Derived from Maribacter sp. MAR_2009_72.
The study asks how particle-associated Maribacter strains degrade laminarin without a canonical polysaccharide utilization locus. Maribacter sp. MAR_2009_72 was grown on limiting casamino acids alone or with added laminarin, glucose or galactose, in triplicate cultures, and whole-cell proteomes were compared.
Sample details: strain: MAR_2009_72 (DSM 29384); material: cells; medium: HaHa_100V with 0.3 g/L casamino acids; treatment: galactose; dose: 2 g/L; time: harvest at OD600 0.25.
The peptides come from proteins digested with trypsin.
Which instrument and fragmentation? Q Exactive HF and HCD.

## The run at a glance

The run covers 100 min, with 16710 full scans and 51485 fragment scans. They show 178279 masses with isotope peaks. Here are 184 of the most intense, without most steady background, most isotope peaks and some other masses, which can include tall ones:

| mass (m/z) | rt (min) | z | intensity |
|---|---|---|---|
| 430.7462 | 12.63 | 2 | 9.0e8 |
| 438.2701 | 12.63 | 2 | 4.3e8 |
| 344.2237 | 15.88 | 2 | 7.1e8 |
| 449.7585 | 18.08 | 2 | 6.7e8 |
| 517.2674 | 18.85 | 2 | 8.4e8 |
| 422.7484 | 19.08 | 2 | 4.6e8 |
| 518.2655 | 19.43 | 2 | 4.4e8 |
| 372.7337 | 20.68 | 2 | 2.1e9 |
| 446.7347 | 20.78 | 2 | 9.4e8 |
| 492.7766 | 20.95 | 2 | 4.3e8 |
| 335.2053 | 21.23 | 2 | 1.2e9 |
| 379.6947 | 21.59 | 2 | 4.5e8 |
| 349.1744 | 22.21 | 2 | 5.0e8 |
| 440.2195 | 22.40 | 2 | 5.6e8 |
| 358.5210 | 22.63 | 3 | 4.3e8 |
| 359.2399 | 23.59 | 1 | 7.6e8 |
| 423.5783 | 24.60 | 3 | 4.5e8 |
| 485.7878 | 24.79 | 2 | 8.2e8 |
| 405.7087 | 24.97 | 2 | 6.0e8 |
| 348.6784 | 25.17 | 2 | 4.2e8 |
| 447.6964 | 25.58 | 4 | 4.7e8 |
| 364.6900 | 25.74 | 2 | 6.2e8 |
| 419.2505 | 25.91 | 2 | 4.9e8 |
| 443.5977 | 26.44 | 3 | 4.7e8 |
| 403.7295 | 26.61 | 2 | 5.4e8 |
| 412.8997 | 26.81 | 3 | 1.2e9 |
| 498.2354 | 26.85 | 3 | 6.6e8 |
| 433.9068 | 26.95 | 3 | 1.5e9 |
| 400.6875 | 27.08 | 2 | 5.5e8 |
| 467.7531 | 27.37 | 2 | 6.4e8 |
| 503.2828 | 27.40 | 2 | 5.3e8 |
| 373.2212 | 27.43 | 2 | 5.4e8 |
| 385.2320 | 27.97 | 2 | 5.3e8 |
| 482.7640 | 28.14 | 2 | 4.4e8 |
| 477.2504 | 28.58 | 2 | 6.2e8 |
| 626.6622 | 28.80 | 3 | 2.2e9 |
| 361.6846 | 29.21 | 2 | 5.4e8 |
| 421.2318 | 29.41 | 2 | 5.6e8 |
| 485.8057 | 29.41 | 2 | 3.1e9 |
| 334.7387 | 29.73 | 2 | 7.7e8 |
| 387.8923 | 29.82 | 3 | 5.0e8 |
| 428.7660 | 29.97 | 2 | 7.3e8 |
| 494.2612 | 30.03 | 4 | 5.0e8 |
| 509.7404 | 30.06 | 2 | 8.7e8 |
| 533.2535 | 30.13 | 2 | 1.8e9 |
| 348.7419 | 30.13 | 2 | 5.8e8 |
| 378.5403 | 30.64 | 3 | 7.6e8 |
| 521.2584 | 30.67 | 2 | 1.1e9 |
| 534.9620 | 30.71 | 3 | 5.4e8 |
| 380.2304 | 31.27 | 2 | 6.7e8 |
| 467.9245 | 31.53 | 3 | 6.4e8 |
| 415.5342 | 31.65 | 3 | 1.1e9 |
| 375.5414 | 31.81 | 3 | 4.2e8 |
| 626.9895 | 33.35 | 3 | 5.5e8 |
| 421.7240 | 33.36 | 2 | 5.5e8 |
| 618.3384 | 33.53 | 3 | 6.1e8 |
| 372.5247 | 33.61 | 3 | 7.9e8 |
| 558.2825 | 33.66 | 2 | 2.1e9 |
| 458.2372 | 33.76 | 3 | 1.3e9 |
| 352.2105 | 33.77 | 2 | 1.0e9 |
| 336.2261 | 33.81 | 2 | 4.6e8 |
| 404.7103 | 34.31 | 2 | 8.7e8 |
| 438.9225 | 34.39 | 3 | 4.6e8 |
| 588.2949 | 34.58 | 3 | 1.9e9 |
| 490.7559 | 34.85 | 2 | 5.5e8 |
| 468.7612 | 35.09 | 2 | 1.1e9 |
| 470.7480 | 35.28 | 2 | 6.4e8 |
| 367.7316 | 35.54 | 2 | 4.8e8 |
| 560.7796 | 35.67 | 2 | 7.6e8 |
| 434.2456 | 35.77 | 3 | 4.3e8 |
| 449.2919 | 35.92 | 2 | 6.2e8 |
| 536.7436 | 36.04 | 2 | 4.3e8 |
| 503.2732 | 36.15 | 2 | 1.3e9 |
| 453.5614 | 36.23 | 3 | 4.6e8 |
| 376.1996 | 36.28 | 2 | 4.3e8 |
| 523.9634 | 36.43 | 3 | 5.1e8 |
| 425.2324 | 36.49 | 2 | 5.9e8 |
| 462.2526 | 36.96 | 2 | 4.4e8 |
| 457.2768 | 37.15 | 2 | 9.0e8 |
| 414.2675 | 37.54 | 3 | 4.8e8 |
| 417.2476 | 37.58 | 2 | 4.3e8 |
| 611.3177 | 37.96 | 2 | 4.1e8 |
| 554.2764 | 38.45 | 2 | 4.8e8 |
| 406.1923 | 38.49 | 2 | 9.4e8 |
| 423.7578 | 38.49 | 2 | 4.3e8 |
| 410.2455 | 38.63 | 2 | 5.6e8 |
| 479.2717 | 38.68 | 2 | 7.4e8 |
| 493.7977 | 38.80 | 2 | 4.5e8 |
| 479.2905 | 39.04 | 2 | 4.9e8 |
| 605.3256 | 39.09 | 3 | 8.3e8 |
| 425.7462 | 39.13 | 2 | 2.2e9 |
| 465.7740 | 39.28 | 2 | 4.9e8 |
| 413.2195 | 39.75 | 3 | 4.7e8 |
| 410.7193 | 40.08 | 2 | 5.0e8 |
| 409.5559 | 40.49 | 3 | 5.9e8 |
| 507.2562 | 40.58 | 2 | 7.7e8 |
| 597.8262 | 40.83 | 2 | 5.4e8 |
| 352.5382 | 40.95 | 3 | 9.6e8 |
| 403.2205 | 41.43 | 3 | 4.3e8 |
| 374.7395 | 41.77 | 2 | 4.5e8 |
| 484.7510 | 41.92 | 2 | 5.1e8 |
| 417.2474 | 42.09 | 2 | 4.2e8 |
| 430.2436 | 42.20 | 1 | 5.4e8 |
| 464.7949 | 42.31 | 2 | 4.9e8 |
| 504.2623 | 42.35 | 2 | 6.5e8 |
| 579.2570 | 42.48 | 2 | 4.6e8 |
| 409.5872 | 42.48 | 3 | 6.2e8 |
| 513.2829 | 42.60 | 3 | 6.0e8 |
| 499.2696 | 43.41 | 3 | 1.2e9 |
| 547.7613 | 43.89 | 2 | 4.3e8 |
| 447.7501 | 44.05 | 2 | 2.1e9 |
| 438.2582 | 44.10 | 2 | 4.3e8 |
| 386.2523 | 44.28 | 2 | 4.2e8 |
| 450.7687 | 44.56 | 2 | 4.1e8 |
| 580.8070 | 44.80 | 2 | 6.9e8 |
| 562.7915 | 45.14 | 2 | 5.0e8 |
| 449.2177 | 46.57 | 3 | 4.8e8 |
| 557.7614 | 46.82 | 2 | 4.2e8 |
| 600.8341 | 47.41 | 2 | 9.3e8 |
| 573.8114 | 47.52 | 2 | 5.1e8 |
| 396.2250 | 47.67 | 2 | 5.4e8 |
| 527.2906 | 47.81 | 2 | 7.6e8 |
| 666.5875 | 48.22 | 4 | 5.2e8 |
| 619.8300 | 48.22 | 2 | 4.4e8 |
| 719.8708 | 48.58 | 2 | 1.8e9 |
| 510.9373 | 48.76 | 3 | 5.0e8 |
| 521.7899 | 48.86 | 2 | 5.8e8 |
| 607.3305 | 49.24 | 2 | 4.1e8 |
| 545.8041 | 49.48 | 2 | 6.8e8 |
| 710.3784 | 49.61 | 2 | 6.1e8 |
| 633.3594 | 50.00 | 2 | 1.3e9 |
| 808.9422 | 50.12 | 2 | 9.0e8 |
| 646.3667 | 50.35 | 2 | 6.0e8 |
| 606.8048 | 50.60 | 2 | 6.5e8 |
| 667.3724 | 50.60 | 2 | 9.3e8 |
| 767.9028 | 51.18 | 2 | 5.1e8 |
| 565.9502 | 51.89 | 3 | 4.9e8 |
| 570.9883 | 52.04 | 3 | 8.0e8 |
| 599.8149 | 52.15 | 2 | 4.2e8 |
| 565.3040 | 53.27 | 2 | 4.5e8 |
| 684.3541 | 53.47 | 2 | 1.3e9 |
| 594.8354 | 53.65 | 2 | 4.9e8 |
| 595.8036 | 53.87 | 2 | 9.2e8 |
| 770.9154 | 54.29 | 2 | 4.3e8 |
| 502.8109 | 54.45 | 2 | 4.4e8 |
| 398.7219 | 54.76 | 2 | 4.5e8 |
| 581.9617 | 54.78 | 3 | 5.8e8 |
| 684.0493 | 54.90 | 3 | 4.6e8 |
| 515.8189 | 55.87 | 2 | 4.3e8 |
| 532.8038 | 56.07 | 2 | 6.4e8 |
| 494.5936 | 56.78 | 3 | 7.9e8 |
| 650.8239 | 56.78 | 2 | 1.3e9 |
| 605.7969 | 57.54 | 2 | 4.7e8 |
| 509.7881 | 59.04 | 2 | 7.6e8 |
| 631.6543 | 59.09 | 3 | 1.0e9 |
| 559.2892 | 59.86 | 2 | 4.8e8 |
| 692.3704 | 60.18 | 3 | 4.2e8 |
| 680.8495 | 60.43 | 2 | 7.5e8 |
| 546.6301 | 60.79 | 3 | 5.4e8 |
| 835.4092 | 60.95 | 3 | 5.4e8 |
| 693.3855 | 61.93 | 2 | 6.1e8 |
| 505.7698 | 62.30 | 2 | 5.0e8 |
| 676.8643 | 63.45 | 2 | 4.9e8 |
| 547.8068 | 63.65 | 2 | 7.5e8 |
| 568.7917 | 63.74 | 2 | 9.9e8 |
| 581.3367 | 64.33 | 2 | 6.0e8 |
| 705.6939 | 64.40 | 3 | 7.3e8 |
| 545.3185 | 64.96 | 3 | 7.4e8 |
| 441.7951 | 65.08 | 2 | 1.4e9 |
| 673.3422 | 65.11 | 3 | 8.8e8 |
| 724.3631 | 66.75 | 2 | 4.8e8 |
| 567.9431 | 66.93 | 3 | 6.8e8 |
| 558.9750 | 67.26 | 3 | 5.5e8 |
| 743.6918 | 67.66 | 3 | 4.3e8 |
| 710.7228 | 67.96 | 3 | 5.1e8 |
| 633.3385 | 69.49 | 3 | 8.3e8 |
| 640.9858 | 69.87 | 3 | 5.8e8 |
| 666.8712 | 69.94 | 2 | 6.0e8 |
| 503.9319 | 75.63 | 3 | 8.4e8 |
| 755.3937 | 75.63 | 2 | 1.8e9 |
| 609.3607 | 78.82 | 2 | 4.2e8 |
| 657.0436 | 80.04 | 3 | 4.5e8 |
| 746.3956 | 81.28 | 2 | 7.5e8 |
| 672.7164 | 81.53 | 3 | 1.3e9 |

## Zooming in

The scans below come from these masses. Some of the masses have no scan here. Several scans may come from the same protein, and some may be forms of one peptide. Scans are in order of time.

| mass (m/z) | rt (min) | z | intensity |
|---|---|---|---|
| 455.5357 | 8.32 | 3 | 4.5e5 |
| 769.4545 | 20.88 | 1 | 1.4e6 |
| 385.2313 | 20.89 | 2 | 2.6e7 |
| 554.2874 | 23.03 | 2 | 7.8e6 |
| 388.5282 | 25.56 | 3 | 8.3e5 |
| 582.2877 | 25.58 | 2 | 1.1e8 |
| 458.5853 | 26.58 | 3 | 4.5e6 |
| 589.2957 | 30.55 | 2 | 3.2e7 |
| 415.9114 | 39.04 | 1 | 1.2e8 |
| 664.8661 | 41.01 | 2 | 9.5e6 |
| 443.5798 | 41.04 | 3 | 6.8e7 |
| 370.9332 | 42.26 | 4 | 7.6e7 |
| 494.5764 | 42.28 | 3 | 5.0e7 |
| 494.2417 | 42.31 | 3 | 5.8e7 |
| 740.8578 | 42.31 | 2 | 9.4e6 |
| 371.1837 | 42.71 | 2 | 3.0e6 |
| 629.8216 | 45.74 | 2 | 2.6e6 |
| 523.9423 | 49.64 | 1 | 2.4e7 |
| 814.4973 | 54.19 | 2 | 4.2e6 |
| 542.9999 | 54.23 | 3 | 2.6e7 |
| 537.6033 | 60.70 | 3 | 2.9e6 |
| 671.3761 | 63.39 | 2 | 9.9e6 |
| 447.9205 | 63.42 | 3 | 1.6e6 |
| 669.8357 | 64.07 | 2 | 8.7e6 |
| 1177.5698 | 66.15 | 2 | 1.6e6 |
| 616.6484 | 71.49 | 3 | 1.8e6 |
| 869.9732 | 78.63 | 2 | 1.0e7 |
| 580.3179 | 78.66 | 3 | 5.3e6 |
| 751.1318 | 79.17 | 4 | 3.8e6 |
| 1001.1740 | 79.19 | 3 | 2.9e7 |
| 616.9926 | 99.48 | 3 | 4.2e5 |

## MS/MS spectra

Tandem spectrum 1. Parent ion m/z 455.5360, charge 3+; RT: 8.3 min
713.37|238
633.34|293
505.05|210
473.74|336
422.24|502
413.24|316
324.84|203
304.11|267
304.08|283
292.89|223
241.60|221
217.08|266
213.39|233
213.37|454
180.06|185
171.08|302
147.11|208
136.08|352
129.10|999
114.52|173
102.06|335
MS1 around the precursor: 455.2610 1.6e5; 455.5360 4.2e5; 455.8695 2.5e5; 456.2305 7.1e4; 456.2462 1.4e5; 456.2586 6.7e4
Possible identities: unassigned

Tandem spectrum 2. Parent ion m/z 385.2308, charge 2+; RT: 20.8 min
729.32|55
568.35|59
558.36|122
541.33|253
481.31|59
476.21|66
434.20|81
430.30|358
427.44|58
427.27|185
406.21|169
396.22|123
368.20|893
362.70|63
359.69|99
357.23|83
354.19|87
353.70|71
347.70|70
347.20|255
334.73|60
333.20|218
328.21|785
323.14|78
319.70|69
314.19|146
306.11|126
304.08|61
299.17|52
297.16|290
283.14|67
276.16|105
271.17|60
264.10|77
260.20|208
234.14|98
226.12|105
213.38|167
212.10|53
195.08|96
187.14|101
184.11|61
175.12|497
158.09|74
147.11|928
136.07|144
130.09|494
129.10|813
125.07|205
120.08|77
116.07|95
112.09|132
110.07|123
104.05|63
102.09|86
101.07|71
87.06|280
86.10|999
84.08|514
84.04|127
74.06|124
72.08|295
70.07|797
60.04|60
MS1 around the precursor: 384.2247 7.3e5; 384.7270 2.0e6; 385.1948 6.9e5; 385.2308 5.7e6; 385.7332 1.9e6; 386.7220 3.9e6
Possible identities:
* NPQGLIK [90%]
Marked peaks: 147.11 y1 +K, 260.20 y2 +I, 430.30 y4 +GL, 558.36 y5 +Q, 328.21 y6(2+) +P, 212.10 b2 +NP, 129.10 y1-H2O, 130.09 y1-NH3, 541.33 y5-NH3, 271.17 y5-NH3(2+), 319.70 y6-NH3(2+), 195.08 b2-NH3, 323.14 b3-NH3, 87.06 a1, 184.11 a2, 226.12 internal PQ, 283.14 internal PQG, 299.17 internal QGL, 396.22 internal PQGL, 70.07 Imm-P, 84.04 Imm-Q-NH3, 84.08 Imm-K-NH3, 86.10 Imm-L/I, 101.07 Imm-Q

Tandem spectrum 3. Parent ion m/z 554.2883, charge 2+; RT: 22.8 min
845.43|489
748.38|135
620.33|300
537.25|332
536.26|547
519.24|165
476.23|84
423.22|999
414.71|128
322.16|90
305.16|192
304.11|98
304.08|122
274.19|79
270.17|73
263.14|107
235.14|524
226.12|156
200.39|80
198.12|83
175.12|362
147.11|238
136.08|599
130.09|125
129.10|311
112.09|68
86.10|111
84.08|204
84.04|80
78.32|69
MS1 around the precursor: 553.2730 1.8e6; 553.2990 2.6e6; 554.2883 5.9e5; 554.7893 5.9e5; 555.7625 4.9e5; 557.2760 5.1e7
Possible identities:
* YVPQSESGLK [90%]
Marked peaks: 147.11 y1 +K, 620.33 y6, 748.38 y7 +Q, 845.43 y8 +P, 423.22 y8(2+), 263.14 b2 +YV, 129.10 y1-H2O, 130.09 y1-NH3, 414.71 y8-NH3(2+), 235.14 a2, 198.12 internal PQ-CO, 226.12 internal PQ, 304.11 internal SES, 84.04 Imm-E-H2O, 84.08 Imm-K-NH3, 86.10 Imm-L/I, 136.08 Imm-Y

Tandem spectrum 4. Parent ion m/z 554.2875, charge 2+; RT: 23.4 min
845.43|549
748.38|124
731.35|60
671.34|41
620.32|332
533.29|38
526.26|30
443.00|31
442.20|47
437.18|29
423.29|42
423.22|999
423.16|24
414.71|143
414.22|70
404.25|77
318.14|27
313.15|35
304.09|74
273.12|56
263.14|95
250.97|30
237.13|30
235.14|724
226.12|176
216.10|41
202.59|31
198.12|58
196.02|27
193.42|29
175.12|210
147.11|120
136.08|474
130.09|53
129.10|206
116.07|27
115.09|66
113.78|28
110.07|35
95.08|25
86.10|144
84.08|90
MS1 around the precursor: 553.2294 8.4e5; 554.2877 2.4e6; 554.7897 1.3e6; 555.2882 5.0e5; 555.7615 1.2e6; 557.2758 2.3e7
Same precursor as scan 3. Shared peaks include that scan's b2, y1, y6, y7, y8 and y8(2+).
Possible identities:
* YVPQSESGLK [99%]
Marked peaks: 147.11 y1 +K, 404.25 y4 +SGL, 533.29 y5 +E, 620.32 y6 +S, 748.38 y7 +Q, 845.43 y8 +P, 423.22 y8(2+), 263.14 b2 +YV, 129.10 y1-H2O, 130.09 y1-NH3, 731.35 y7-NH3, 414.22 y8-H2O(2+), 414.71 y8-NH3(2+), 235.14 a2, 198.12 internal PQ-CO, 216.10 internal QS, 226.12 internal PQ, 313.15 internal PQS, 442.20 internal PQSE, 84.08 Imm-K-NH3, 86.10 Imm-L/I, 136.08 Imm-Y

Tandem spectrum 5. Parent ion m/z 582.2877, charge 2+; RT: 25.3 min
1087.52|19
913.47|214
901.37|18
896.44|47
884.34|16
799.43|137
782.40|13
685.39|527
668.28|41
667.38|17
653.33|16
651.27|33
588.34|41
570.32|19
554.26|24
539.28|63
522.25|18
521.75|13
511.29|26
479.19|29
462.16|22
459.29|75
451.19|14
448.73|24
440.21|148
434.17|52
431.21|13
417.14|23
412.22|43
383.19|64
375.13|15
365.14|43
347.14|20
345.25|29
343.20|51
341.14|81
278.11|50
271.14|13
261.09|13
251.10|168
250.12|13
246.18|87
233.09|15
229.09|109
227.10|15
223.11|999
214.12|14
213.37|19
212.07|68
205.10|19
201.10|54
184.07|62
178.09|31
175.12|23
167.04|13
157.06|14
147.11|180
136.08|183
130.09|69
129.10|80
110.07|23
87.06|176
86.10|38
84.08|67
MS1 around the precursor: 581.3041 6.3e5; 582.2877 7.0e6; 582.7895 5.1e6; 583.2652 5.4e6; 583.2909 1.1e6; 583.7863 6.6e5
Possible identities:
* SYNNPENVVK [99%]
Marked peaks: 147.11 y1 +K, 246.18 y2 +V, 345.25 y3 +V, 459.29 y4 +N, 588.34 y5 +E, 685.39 y6 +P, 343.20 y6(2+), 799.43 y7 +N, 913.47 y8 +N, 251.10 b2 +SY, 365.14 b3 +N, 479.19 b4 +N, 129.10 y1-H2O, 130.09 y1-NH3, 570.32 y5-H2O, 667.38 y6-H2O, 782.40 y7-NH3, 896.44 y8-NH3, 448.73 y8-NH3(2+), 233.09 b2-H2O, 347.14 b3-H2O, 462.16 b4-NH3, 901.37 b8-NH3, 223.11 a2, 451.19 a4, 201.10 internal NN-CO, 214.12 internal NV, 227.10 internal PE, 229.09 internal NN, 250.12 internal YN-CO, 278.11 internal YN, 341.14 internal NPE, 440.21 internal PENV, 539.28 internal PENVV, 84.08 Imm-K-NH3, 87.06 Imm-N, 136.08 Imm-Y

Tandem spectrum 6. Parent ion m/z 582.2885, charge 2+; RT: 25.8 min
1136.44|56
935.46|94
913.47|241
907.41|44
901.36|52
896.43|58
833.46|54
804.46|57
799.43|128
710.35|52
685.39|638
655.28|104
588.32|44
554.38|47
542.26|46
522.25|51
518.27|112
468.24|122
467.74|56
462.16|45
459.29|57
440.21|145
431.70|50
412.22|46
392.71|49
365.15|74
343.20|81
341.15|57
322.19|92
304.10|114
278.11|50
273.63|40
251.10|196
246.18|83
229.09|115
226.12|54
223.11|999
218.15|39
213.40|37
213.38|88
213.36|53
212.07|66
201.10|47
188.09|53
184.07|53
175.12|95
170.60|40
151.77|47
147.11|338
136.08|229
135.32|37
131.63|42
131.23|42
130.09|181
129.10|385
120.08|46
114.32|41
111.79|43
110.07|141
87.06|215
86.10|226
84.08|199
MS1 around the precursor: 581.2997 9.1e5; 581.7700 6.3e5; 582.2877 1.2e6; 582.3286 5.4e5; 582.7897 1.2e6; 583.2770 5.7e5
The same precursor as scan 5. The peaks in common include scan 5's b3, y1, y2, y4, y6, y6(2+), y7 and y8.
Possible identities:
* SYNNPENVVK [99%]
Marked peaks: 147.11 y1 +K, 246.18 y2 +V, 459.29 y4 +NV, 685.39 y6 +PE, 343.20 y6(2+), 799.43 y7 +N, 913.47 y8 +N, 251.10 b2 +SY, 365.15 b3 +N, 129.10 y1-H2O, 130.09 y1-NH3, 462.16 b4-NH3, 901.36 b8-NH3, 223.11 a2, 201.10 internal NN-CO, 229.09 internal NN, 278.11 internal YN, 440.21 internal PENV, 84.08 Imm-K-NH3, 87.06 Imm-N, 136.08 Imm-Y

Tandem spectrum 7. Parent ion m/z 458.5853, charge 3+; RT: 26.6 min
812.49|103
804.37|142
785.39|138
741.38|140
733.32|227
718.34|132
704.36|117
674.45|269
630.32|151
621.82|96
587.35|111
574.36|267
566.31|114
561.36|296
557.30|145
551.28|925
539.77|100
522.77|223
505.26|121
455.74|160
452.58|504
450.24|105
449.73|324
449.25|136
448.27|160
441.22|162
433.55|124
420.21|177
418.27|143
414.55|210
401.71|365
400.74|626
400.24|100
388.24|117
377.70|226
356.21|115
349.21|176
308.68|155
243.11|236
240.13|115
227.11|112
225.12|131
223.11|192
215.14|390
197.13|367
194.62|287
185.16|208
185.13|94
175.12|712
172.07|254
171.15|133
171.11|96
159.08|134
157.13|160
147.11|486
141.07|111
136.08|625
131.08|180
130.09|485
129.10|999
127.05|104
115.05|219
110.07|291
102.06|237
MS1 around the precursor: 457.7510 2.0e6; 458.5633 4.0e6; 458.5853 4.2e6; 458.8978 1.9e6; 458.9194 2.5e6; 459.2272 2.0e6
Possible identities:
* ELEKYHGVASLK [90%]
Marked peaks: 147.11 y1 +K, 418.27 y4 +ASL, 574.36 y6 +GV, 356.21 y7(2+) +H, 566.31 y10(2+) +EKY, 129.10 y1-H2O, 130.09 y1-NH3, 557.30 y10-H2O(2+), 225.12 b2-H2O, 420.21 b7-H2O(2+), 505.26 b9-H2O(2+), 102.06 a1, 215.14 a2, 452.58 prec-H2O(3+), 110.07 Imm-H, 136.08 Imm-Y

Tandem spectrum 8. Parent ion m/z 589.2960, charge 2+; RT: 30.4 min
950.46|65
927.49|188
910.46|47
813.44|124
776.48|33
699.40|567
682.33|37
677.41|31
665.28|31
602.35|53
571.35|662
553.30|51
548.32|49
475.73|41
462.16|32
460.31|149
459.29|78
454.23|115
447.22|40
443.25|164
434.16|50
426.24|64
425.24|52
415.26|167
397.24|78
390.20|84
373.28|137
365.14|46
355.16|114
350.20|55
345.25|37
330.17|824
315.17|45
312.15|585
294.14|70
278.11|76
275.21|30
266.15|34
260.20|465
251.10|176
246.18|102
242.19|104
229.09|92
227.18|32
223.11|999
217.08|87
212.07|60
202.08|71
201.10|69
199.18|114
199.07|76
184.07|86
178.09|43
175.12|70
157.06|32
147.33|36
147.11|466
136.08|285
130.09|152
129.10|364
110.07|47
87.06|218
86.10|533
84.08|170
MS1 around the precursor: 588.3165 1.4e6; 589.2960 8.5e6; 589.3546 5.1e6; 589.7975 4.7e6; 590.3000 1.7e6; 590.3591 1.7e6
Against scan 6, the neutral mass is about 14.02 Da heavier. Recurring here: scan 6's b2, b3, y1, y2 and y4. Moved by the same mass, divided by the ion's charge: scan 6's y6 to 699.40, y6(2+) to 350.20, y7 to 813.44, y8 to 927.49.
Possible identities:
* SYNNPE[Methyl]NVVK [90%]
Marked peaks: 147.11 y1 +K, 246.18 y2 +V, 345.25 y3 +V, 459.29 y4 +N, 602.35 y5 +E[Methyl], 699.40 y6 +P, 350.20 y6(2+), 813.44 y7 +N, 927.49 y8 +N, 251.10 b2 +SY, 365.14 b3 +N, 129.10 y1-H2O, 130.09 y1-NH3, 910.46 y8-NH3, 462.16 b4-NH3, 223.11 a2, 355.16 internal NPE[Methyl], 454.23 internal PE[Methyl]NV, 553.30 internal PE[Methyl]NVV, 84.08 Imm-K-NH3, 87.06 Imm-N, 136.08 Imm-Y

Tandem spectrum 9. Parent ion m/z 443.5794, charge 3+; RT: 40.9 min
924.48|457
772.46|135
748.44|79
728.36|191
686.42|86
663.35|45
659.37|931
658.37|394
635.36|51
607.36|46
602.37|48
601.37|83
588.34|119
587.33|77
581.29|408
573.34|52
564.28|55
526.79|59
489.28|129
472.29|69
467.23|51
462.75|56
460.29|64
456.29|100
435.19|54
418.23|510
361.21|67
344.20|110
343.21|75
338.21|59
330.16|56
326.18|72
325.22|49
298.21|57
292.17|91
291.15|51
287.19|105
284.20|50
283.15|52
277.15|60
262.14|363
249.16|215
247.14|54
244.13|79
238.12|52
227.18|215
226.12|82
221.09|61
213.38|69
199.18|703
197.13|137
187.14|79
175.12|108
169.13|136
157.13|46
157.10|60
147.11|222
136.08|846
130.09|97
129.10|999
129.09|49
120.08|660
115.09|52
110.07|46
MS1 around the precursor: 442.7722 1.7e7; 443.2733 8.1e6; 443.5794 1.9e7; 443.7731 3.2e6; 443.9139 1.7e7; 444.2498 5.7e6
Possible identities:
* LYKPVFYGVDK [99%]
Marked peaks: 147.11 y1 +K, 262.14 y2 +D, 361.21 y3 +V, 418.23 y4 +G, 581.29 y5 +Y, 291.15 y5(2+), 728.36 y6 +F, 924.48 y8 +PV, 462.75 y8(2+), 526.79 y9(2+) +K, 277.15 b2 +LY, 601.37 b5 +KPV, 748.44 b6 +F, 129.10 y1-H2O, 130.09 y1-NH3, 244.13 y2-H2O, 249.16 a2, 157.10 internal GV, 169.13 internal PV-CO, 197.13 internal PV, 221.09 internal YG, 247.14 internal VF, 292.17 internal YK, 325.22 internal KPV, 435.19 internal YGVD, 467.23 internal VFYG, 472.29 internal KPVF, 564.28 internal PVFYG, 663.35 internal PVFYGV, 120.08 Imm-F, 136.08 Imm-Y
Probably co-isolated: IIAMIPAR (2+), giving 175.12 y1, 227.18 b2, 298.21 b3, 343.21 y3, 456.29 y4, 587.33 y5, 658.37 y6

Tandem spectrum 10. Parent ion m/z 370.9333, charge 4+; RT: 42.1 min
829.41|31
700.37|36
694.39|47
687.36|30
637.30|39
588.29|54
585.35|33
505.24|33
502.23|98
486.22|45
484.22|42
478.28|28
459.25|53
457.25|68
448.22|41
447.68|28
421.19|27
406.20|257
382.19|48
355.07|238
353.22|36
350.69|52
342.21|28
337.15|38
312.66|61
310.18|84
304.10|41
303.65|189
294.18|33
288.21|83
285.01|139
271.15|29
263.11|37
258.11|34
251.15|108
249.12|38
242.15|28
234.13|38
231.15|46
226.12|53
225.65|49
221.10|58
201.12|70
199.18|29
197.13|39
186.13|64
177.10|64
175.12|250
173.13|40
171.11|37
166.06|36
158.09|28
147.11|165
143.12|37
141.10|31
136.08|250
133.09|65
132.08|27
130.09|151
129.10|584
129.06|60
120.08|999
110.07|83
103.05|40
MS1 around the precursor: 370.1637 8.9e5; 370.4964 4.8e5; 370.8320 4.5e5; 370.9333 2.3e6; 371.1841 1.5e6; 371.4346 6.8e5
Possible identities:
* GKFDGFEDKFYK [99%]
Marked peaks: 147.11 y1 +K, 310.18 y2 +Y, 457.25 y3 +F, 585.35 y4 +K, 700.37 y5 +D, 350.69 y5(2+), 234.13 y5(3+), 829.41 y6 +E, 186.13 b2 +GK, 448.22 b4 +FD, 505.24 b5 +G, 129.10 y1-H2O, 130.09 y1-NH3, 406.20 y6-H2O(2+), 158.09 b3-H2O(2+), 263.11 internal FD, 120.08 Imm-F, 136.08 Imm-Y

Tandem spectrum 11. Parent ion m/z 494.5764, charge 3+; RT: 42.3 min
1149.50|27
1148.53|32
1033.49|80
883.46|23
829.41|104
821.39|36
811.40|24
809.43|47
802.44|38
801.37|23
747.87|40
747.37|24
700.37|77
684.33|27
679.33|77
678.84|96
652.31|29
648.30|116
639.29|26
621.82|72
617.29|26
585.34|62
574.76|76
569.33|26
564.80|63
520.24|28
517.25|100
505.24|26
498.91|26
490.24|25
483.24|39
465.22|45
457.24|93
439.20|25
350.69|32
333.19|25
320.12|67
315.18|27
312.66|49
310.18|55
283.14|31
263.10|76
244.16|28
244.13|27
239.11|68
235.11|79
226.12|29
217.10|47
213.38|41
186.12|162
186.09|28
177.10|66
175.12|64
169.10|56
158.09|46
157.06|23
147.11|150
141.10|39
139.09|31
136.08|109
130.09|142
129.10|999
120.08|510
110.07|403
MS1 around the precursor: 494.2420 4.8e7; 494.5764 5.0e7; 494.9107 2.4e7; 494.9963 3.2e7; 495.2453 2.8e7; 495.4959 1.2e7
Possible identities:
* GKFDGFEDKFYK isolated at M+1 [99%]
Marked peaks: 147.11 y1 +K, 310.18 y2 +Y, 457.24 y3 +F, 585.34 y4 +K, 700.37 y5 +D, 350.69 y5(2+), 829.41 y6 +E, 1033.49 y8 +GF, 517.25 y8(2+), 1148.53 y9 +D, 574.76 y9(2+), 648.30 y10(2+) +F, 186.12 b2 +GK, 333.19 b3 +F, 505.24 b5 +DG, 652.31 b6 +F, 129.10 y1-H2O, 130.09 y1-NH3, 811.40 y6-H2O, 639.29 y10-H2O(2+), 169.10 b2-NH3, 315.18 b3-H2O, 158.09 b3-H2O(2+), 235.11 internal FD-CO, 244.13 internal DK, 263.10 internal FD, 320.12 internal FDG, 520.24 internal FEDK, 120.08 Imm-F, 136.08 Imm-Y

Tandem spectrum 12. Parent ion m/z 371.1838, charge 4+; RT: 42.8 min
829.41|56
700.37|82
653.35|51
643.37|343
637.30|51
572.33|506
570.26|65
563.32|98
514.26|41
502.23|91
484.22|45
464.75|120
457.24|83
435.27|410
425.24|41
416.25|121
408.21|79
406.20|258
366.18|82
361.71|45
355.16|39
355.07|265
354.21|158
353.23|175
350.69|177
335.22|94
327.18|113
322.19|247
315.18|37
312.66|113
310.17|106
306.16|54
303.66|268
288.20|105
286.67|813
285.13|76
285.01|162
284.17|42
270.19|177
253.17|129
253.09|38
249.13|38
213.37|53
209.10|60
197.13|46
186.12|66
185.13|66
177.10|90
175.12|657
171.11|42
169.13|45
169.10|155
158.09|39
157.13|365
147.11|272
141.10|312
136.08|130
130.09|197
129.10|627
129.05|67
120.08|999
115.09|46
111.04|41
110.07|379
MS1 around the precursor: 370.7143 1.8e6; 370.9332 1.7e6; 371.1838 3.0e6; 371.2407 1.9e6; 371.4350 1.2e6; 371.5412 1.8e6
Possible identities:
* GKFDGFEDKFYK isolated at M+1 [99%]
Marked peaks: 147.11 y1 +K, 310.17 y2 +Y, 457.24 y3 +F, 700.37 y5 +DK, 350.69 y5(2+), 829.41 y6 +E, 186.12 b2 +GK, 129.10 y1-H2O, 130.09 y1-NH3, 406.20 y6-H2O(2+), 169.10 b2-NH3, 315.18 b3-H2O, 158.09 b3-H2O(2+), 120.08 Imm-F, 136.08 Imm-Y

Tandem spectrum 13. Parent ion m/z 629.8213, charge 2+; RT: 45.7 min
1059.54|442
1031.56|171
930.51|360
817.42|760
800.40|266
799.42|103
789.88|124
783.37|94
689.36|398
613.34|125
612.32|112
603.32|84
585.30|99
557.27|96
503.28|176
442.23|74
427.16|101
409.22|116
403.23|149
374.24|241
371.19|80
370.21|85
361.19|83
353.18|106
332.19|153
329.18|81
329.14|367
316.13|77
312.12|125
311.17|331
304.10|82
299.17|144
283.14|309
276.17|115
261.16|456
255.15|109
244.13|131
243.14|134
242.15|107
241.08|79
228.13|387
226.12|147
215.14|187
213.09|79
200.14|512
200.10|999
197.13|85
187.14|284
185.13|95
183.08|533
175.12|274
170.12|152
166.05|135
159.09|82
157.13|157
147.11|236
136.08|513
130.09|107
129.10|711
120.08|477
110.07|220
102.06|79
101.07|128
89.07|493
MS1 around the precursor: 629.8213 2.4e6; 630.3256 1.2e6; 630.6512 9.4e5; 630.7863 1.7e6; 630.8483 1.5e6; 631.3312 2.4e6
Possible identities:
* AQELQWELNK [90%]
Marked peaks: 147.11 y1 +K, 261.16 y2 +N, 374.24 y3 +L, 503.28 y4 +E, 689.36 y5 +W, 817.42 y6 +Q, 409.22 y6(2+), 930.51 y7 +L, 1059.54 y8 +E, 200.10 b2 +AQ, 329.14 b3 +E, 442.23 b4 +L, 129.10 y1-H2O, 130.09 y1-NH3, 244.13 y2-NH3, 799.42 y6-H2O, 800.40 y6-NH3, 585.30 y9-H2O(2+), 183.08 b2-NH3, 312.12 b3-NH3, 200.14 internal LN-CO, 215.14 internal EL-CO, 228.13 internal LN, 242.15 internal LQ, 243.14 internal EL, 316.13 internal WE, 353.18 internal QEL-H2O, 371.19 internal QEL, 557.27 internal ELQW, 101.07 Imm-Q, 102.06 Imm-E, 159.09 Imm-W

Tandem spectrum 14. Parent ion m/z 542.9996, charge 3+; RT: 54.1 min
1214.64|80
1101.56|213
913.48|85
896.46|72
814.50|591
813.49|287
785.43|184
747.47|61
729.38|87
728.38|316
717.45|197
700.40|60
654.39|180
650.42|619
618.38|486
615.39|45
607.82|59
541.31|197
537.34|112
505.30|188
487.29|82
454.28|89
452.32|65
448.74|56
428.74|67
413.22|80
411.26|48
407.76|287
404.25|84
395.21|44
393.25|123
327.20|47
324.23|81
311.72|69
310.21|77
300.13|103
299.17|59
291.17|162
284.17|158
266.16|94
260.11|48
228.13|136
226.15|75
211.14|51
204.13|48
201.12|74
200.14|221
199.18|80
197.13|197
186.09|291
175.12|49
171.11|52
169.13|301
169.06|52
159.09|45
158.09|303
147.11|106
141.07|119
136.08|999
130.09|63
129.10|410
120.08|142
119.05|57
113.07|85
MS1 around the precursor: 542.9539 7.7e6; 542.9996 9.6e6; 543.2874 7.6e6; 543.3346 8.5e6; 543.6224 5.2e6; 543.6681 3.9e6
Possible identities:
* TPKPILYPVLTLSGK [99%]
Marked peaks: 147.11 y1 +K, 204.13 y2 +G, 291.17 y3 +S, 404.25 y4 +L, 505.30 y5 +T, 618.38 y6 +L, 717.45 y7 +V, 814.50 y8 +P, 407.76 y8(2+), 327.20 b3 +TPK, 537.34 b5 +PI, 650.42 b6 +L, 813.49 b7 +Y, 129.10 y1-H2O, 130.09 y1-NH3, 487.29 y5-H2O, 171.11 a2, 169.13 internal PV-CO, 197.13 internal PV, 201.12 internal LS, 211.14 internal PI, 226.15 internal PK, 310.21 internal PVL, 324.23 internal PIL, 411.26 internal PVLT, 452.32 internal KPIL, 136.08 Imm-Y
Probably co-isolated: NANIIGMQMLSGIHK (3+), giving 186.09 b2, 284.17 y2, 300.13 b3, 413.22 b4, 454.28 y4, 541.31 y5, 654.39 y6, 785.43 y7, 1101.56 y10, 1214.64 y11

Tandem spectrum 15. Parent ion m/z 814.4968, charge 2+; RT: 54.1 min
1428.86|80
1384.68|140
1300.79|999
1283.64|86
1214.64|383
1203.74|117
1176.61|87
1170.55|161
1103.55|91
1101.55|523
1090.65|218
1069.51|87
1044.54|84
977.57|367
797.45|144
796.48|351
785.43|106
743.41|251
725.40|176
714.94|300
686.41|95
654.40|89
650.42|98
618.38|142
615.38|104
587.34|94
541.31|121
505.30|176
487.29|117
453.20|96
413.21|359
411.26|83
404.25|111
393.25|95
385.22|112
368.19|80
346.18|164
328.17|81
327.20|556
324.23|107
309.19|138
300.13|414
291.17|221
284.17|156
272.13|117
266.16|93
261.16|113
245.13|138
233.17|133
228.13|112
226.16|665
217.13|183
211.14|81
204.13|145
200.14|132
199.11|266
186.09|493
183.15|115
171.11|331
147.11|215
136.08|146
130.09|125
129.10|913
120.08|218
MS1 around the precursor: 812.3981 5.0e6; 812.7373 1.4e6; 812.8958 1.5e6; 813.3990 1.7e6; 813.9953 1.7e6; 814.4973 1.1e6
Possible identities:
* TPKPILYPVLTLSGK isolated at M+1 [99%]
Marked peaks: 147.11 y1 +K, 204.13 y2 +G, 291.17 y3 +S, 404.25 y4 +L, 618.38 y6 +LT, 977.57 y9 +YPV, 1090.65 y10 +L, 1203.74 y11 +I, 1300.79 y12 +P, 714.94 y13(2+) +K, 199.11 b2 +TP, 327.20 b3 +K, 650.42 b6 +PIL, 129.10 y1-H2O, 130.09 y1-NH3, 487.29 y5-H2O, 309.19 b3-H2O, 171.11 a2, 324.23 internal PIL, 411.26 internal PVLT, 136.08 Imm-Y

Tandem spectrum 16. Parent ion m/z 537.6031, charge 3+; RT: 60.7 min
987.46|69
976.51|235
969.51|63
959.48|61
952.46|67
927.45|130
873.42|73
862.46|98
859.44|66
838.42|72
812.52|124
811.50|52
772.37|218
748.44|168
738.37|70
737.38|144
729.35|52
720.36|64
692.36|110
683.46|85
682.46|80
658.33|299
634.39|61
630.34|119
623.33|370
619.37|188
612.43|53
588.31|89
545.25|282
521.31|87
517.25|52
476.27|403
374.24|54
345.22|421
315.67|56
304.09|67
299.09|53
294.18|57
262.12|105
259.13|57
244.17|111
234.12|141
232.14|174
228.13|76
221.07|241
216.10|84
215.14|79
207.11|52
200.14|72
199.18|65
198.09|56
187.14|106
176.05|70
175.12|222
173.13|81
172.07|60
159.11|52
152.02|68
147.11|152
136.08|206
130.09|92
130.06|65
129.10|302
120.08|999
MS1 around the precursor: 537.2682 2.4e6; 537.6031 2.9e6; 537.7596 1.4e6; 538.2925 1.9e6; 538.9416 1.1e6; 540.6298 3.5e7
Possible identities:
* DRSWINTNFMIGR isolated at M+1 [99%]
Marked peaks: 175.12 y1 +R, 232.14 y2 +G, 345.22 y3 +I, 476.27 y4 +M, 623.33 y5 +F, 737.38 y6 +N, 838.42 y7 +T, 952.46 y8 +N, 545.25 b4, 658.33 b5 +I, 772.37 b6 +N, 873.42 b7 +T, 987.46 b8 +N, 720.36 y6-NH3, 517.25 a4, 630.34 a5, 198.09 internal NT-H2O, 200.14 internal IN-CO, 216.10 internal NT, 228.13 internal IN, 234.12 internal NF-CO, 262.12 internal NF, 120.08 Imm-F

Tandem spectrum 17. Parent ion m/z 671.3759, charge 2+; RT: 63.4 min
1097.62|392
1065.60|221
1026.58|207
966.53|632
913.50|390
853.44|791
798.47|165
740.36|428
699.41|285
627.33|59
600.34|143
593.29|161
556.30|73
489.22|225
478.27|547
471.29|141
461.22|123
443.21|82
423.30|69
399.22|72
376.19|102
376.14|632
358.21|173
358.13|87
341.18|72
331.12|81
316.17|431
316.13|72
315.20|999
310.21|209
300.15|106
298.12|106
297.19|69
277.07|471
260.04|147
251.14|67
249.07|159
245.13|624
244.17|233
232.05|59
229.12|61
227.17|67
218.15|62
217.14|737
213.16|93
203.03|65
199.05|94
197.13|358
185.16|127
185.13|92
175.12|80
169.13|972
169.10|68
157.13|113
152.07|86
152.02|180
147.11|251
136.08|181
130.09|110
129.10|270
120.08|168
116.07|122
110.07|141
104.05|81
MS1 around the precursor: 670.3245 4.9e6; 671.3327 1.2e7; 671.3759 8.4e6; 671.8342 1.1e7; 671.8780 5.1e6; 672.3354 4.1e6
Possible identities:
* LMALDVVELNPK [99%]
Marked peaks: 147.11 y1 +K, 244.17 y2 +P, 358.21 y3 +N, 471.29 y4 +L, 600.34 y5 +E, 699.41 y6 +V, 798.47 y7 +V, 913.50 y8 +D, 1026.58 y9 +L, 1097.62 y10 +A, 245.13 b2 +LM, 316.17 b3 +A, 129.10 y1-H2O, 130.09 y1-NH3, 341.18 y3-NH3, 853.44 b8-H2O, 966.53 b9-H2O, 217.14 a2, 300.15 internal ALD, 399.22 internal ALDV, 443.21 internal DVVE, 104.05 Imm-M

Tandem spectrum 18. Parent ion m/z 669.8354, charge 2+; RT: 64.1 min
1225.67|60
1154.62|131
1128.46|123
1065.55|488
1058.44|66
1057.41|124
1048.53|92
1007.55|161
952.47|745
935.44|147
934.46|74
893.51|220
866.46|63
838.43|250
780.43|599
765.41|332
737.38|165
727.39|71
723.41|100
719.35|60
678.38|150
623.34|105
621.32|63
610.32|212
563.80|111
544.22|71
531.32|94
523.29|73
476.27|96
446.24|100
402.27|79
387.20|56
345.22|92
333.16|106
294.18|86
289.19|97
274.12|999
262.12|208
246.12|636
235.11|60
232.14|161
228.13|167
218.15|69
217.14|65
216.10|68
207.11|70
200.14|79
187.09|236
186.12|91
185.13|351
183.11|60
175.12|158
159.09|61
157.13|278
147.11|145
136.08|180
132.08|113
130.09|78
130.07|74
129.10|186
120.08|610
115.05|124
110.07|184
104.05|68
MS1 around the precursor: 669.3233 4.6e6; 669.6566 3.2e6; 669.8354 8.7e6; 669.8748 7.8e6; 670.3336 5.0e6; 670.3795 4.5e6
Possible identities:
* SWINTNFMIGR [99%]
Marked peaks: 175.12 y1 +R, 232.14 y2 +G, 345.22 y3 +I, 476.27 y4 +M, 623.34 y5 +F, 737.38 y6 +N, 838.43 y7 +T, 952.47 y8 +N, 1065.55 y9 +I, 274.12 b2 +SW, 387.20 b3 +I, 934.46 y8-H2O, 935.44 y8-NH3, 1048.53 y9-NH3, 246.12 a2, 200.14 internal IN-CO, 216.10 internal NT, 228.13 internal IN, 262.12 internal NF, 104.05 Imm-M, 120.08 Imm-F, 159.09 Imm-W
Probably co-isolated: IAFNLGLSGTAFK (2+), giving 147.11 y1, 185.13 b2, 294.18 y2, 446.24 b4, 523.29 y5, 610.32 y6, 723.41 y7, 780.43 y8, 893.51 y9, 1007.55 y10, 1154.62 y11

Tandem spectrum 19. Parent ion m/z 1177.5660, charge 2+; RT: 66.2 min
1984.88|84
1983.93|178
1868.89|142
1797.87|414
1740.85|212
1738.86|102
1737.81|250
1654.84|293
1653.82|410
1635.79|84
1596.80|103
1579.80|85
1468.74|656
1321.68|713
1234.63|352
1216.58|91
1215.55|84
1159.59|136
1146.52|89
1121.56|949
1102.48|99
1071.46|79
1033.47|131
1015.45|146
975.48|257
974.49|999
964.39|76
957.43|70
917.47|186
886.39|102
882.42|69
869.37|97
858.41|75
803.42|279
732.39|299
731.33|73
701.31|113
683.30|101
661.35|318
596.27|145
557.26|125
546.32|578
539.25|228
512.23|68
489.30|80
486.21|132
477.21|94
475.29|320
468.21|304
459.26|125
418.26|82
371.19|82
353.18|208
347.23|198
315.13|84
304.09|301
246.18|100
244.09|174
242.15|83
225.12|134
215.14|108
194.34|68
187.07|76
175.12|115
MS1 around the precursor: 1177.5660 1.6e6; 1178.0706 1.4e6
Possible identities:
* ELQDAGSGQFSLFGNAADAGATVK [99%]
Marked peaks: 246.18 y2 +VK, 347.23 y3 +T, 418.26 y4 +A, 475.29 y5 +G, 546.32 y6 +A, 661.35 y7 +D, 732.39 y8 +A, 803.42 y9 +A, 917.47 y10 +N, 974.49 y11 +G, 1121.56 y12 +F, 1234.63 y13 +L, 1321.68 y14 +S, 1468.74 y15 +F, 1596.80 y16 +Q, 1653.82 y17 +G, 1740.85 y18 +S, 1797.87 y19 +G, 1868.89 y20 +A, 1983.93 y21 +D, 371.19 b3 +ELQ, 486.21 b4 +D, 557.26 b5 +A, 701.31 b7 +GS, 886.39 b9 +GQ, 1033.47 b10 +F, 1579.80 y16-NH3, 1635.79 y17-H2O, 225.12 b2-H2O, 353.18 b3-H2O, 468.21 b4-H2O, 539.25 b5-H2O, 596.27 b6-H2O, 683.30 b7-H2O, 869.37 b9-NH3, 1015.45 b10-H2O, 1102.48 b11-H2O, 1215.55 b12-H2O, 215.14 a2, 187.07 internal DA, 242.15 internal LQ, 244.09 internal QD, 315.13 internal QDA

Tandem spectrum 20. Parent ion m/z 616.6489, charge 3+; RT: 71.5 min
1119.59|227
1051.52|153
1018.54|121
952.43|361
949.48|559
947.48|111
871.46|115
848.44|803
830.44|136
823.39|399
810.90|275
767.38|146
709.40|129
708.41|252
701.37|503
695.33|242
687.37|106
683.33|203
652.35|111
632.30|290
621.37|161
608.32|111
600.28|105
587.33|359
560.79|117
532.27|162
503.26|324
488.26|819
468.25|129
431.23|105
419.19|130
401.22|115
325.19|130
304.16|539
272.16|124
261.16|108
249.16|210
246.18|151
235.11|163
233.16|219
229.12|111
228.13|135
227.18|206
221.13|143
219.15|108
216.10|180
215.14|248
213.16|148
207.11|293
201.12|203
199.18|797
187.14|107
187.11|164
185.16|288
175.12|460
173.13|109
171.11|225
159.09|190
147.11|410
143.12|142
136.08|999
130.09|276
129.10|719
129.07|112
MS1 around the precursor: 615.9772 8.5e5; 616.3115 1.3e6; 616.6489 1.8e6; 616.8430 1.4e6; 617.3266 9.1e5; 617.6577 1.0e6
Possible identities:
* LISFDEDEKTYFLVK isolated at M+1 [60%]
* anything else [40%]
Marked peaks: 147.11 y1 +K, 246.18 y2 +V, 767.38 y12(2+), 810.90 y13(2+) +S, 227.18 b2 +LI, 129.10 y1-H2O, 130.09 y1-NH3, 199.18 a2, 136.08 Imm-Y

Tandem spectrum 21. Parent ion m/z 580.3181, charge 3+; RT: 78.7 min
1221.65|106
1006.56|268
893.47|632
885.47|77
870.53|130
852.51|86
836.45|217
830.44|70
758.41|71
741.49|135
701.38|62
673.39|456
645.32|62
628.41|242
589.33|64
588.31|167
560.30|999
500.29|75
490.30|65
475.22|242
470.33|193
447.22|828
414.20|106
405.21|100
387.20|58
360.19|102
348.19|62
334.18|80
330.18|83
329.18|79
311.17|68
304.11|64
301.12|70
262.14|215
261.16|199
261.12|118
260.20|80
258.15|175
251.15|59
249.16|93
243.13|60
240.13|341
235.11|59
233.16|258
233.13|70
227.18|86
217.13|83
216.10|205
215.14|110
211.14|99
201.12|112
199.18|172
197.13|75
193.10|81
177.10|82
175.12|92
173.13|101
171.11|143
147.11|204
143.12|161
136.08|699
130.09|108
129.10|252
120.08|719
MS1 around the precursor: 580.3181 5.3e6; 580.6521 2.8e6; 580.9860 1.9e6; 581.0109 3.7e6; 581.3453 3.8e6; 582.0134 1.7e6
Possible identities:
* GSIFLSQLGYIIGQDK [99%]
Marked peaks: 147.11 y1 +K, 262.14 y2 +D, 447.22 y4 +GQ, 560.30 y5 +I, 673.39 y6 +I, 836.45 y7 +Y, 893.47 y8 +G, 1006.56 y9 +L, 1221.65 y11 +SQ, 258.15 b3 +GSI, 405.21 b4 +F, 129.10 y1-H2O, 130.09 y1-NH3, 240.13 b3-H2O, 387.20 b4-H2O, 500.29 b5-H2O, 143.12 internal LG-CO, 171.11 internal LG, 173.13 internal SI-CO, 199.18 internal II-CO, 201.12 internal SI, 216.10 internal SQ, 227.18 internal II, 233.16 internal IF-CO, 261.16 internal IF, 301.12 internal GQD, 311.17 internal LSQ-H2O, 329.18 internal LSQ, 330.18 internal SIF-H2O, 334.18 internal LGY, 348.19 internal SIF, 414.20 internal IGQD, 120.08 Imm-F, 136.08 Imm-Y

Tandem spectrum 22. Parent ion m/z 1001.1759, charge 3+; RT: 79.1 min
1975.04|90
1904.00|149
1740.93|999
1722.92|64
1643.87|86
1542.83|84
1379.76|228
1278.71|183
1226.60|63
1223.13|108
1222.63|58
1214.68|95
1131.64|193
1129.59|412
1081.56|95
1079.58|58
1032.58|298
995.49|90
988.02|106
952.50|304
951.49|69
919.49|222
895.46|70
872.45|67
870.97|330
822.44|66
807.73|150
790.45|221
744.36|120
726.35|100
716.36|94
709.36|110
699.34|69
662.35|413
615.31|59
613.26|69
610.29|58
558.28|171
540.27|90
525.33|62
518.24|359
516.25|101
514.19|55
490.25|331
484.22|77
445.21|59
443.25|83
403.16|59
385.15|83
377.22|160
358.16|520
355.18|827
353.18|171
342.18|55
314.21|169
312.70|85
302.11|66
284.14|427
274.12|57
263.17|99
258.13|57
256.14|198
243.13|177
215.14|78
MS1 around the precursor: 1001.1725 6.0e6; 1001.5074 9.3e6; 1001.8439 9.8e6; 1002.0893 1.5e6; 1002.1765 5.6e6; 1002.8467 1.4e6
Possible identities:
* TVLEDWPWAYPTYTFAIE[Methyl]K[Methyl]PMSSIK [85%]
* anything else [15%]
Marked peaks: 662.35 y6, 1131.64 y10, 1278.71 y11 +F, 1379.76 y12 +T, 1542.83 y13 +Y, 1643.87 y14 +T, 822.44 y14(2+), 1740.93 y15 +P, 870.97 y15(2+), 1904.00 y16 +Y, 952.50 y16(2+), 1975.04 y17 +A, 988.02 y17(2+), 1129.59 y19(2+) +PW, 1222.63 y20(2+) +W, 314.21 b3 +TVL, 443.25 b4 +E, 558.28 b5 +D, 744.36 b6 +W, 1722.92 y15-H2O, 540.27 b5-H2O, 726.35 b6-H2O, 716.36 a6, 215.14 internal LE-CO, 243.13 internal LE, 256.14 internal WP-CO, 258.13 internal WA, 274.12 internal DW-CO, 284.14 internal WP, 302.11 internal DW, 355.18 internal PWA, 358.16 internal LED, 403.16 internal PMSS, 516.25 internal PMSSI, 518.24 internal PWAY, 610.29 internal PTYTF, 1223.13 y20(2+) iso1

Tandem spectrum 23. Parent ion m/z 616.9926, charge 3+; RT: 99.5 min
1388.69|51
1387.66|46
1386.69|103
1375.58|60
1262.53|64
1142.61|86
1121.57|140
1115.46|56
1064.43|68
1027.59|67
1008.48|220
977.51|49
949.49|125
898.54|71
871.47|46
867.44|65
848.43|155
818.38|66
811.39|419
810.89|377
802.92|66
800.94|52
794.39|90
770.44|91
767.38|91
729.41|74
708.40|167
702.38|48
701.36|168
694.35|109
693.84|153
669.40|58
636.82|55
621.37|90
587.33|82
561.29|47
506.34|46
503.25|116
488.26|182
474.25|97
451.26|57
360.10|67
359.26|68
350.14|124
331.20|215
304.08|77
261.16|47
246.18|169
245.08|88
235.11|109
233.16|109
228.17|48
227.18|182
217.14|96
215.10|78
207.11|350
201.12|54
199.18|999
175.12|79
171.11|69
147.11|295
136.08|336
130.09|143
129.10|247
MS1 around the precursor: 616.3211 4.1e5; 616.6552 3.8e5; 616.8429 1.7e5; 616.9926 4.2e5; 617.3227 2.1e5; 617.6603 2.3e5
Possible identities:
* LISFDEDEKTYFLVK isolated at M+2 [99%]
Marked peaks: 147.11 y1 +K, 246.18 y2 +V, 359.26 y3 +L, 506.34 y4 +F, 669.40 y5 +Y, 770.44 y6 +T, 898.54 y7 +K, 1027.59 y8 +E, 1142.61 y9 +D, 1386.69 y11 +DE, 693.84 y11(2+), 767.38 y12(2+) +F, 810.89 y13(2+) +S, 867.44 y14(2+) +I, 227.18 b2 +LI, 129.10 y1-H2O, 130.09 y1-NH3, 199.18 a2, 201.12 internal IS, 207.11 internal SF-CO, 233.16 internal FL-CO, 235.11 internal SF, 245.08 internal DE, 261.16 internal FL, 350.14 internal SFD, 360.10 internal DED, 136.08 Imm-Y, 811.39 y13(2+) iso1

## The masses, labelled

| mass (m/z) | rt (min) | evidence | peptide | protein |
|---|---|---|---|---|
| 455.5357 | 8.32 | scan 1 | no label | - |
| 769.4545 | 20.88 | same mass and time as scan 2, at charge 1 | NPQGLIK | - |
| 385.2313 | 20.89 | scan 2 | NPQGLIK | - |
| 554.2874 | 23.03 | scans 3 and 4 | YVPQSESGLK | - |
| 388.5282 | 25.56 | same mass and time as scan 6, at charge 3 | SYNNPENVVK | - |
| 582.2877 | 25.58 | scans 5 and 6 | SYNNPENVVK | - |
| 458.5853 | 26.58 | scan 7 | ELEKYHGVASLK | - |
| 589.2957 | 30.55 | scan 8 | SYNNPE[Methyl]NVVK | - |
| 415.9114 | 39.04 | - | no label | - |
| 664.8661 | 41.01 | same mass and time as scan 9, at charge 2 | LYKPVFYGVDK | - |
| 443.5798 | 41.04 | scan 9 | LYKPVFYGVDK | - |
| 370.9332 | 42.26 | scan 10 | GKFDGFEDKFYK | - |
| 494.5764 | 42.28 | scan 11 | GKFDGFEDKFYK isolated at M+1 | - |
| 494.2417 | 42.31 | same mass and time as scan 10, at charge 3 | GKFDGFEDKFYK | - |
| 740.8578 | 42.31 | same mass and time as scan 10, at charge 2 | GKFDGFEDKFYK | - |
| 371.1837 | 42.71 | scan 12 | GKFDGFEDKFYK isolated at M+1 | - |
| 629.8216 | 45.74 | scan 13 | AQELQWELNK | - |
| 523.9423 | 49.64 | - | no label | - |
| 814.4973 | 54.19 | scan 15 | TPKPILYPVLTLSGK isolated at M+1 | - |
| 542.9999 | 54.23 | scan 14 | TPKPILYPVLTLSGK | - |
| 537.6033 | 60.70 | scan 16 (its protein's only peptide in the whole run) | DRSWINTNFMIGR isolated at M+1 | Uncharacterized conserved protein, DUF1800 family (A0ABY0UVI2) (rests on one peptide) |
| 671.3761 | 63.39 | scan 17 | LMALDVVELNPK | - |
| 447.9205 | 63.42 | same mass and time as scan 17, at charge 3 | LMALDVVELNPK | - |
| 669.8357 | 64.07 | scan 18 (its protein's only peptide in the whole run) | SWINTNFMIGR | Uncharacterized conserved protein, DUF1800 family (A0ABY0UVI2) (rests on one peptide) |
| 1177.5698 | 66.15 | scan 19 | ELQDAGSGQFSLFGNAADAGATVK | - |
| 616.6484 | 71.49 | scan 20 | LISFDEDEKTYFLVK isolated at M+1 (uncertain) | - |
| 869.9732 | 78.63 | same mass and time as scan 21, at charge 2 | GSIFLSQLGYIIGQDK | - |
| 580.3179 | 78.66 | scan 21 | GSIFLSQLGYIIGQDK | - |
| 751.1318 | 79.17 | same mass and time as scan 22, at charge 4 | TVLEDWPWAYPTYTFAIE[Methyl]K[Methyl]PMSSIK | - |
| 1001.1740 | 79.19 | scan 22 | TVLEDWPWAYPTYTFAIE[Methyl]K[Methyl]PMSSIK | - |
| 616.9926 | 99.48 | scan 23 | LISFDEDEKTYFLVK isolated at M+2 | - |

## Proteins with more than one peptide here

- Scans 16 and 18: 2 peptides of Uncharacterized conserved protein, DUF1800 family (SAMN05192545_3071, A0ABY0UVI2, Maribacter dokdonensis). These scans cover residues 374-386 of its 497 residues.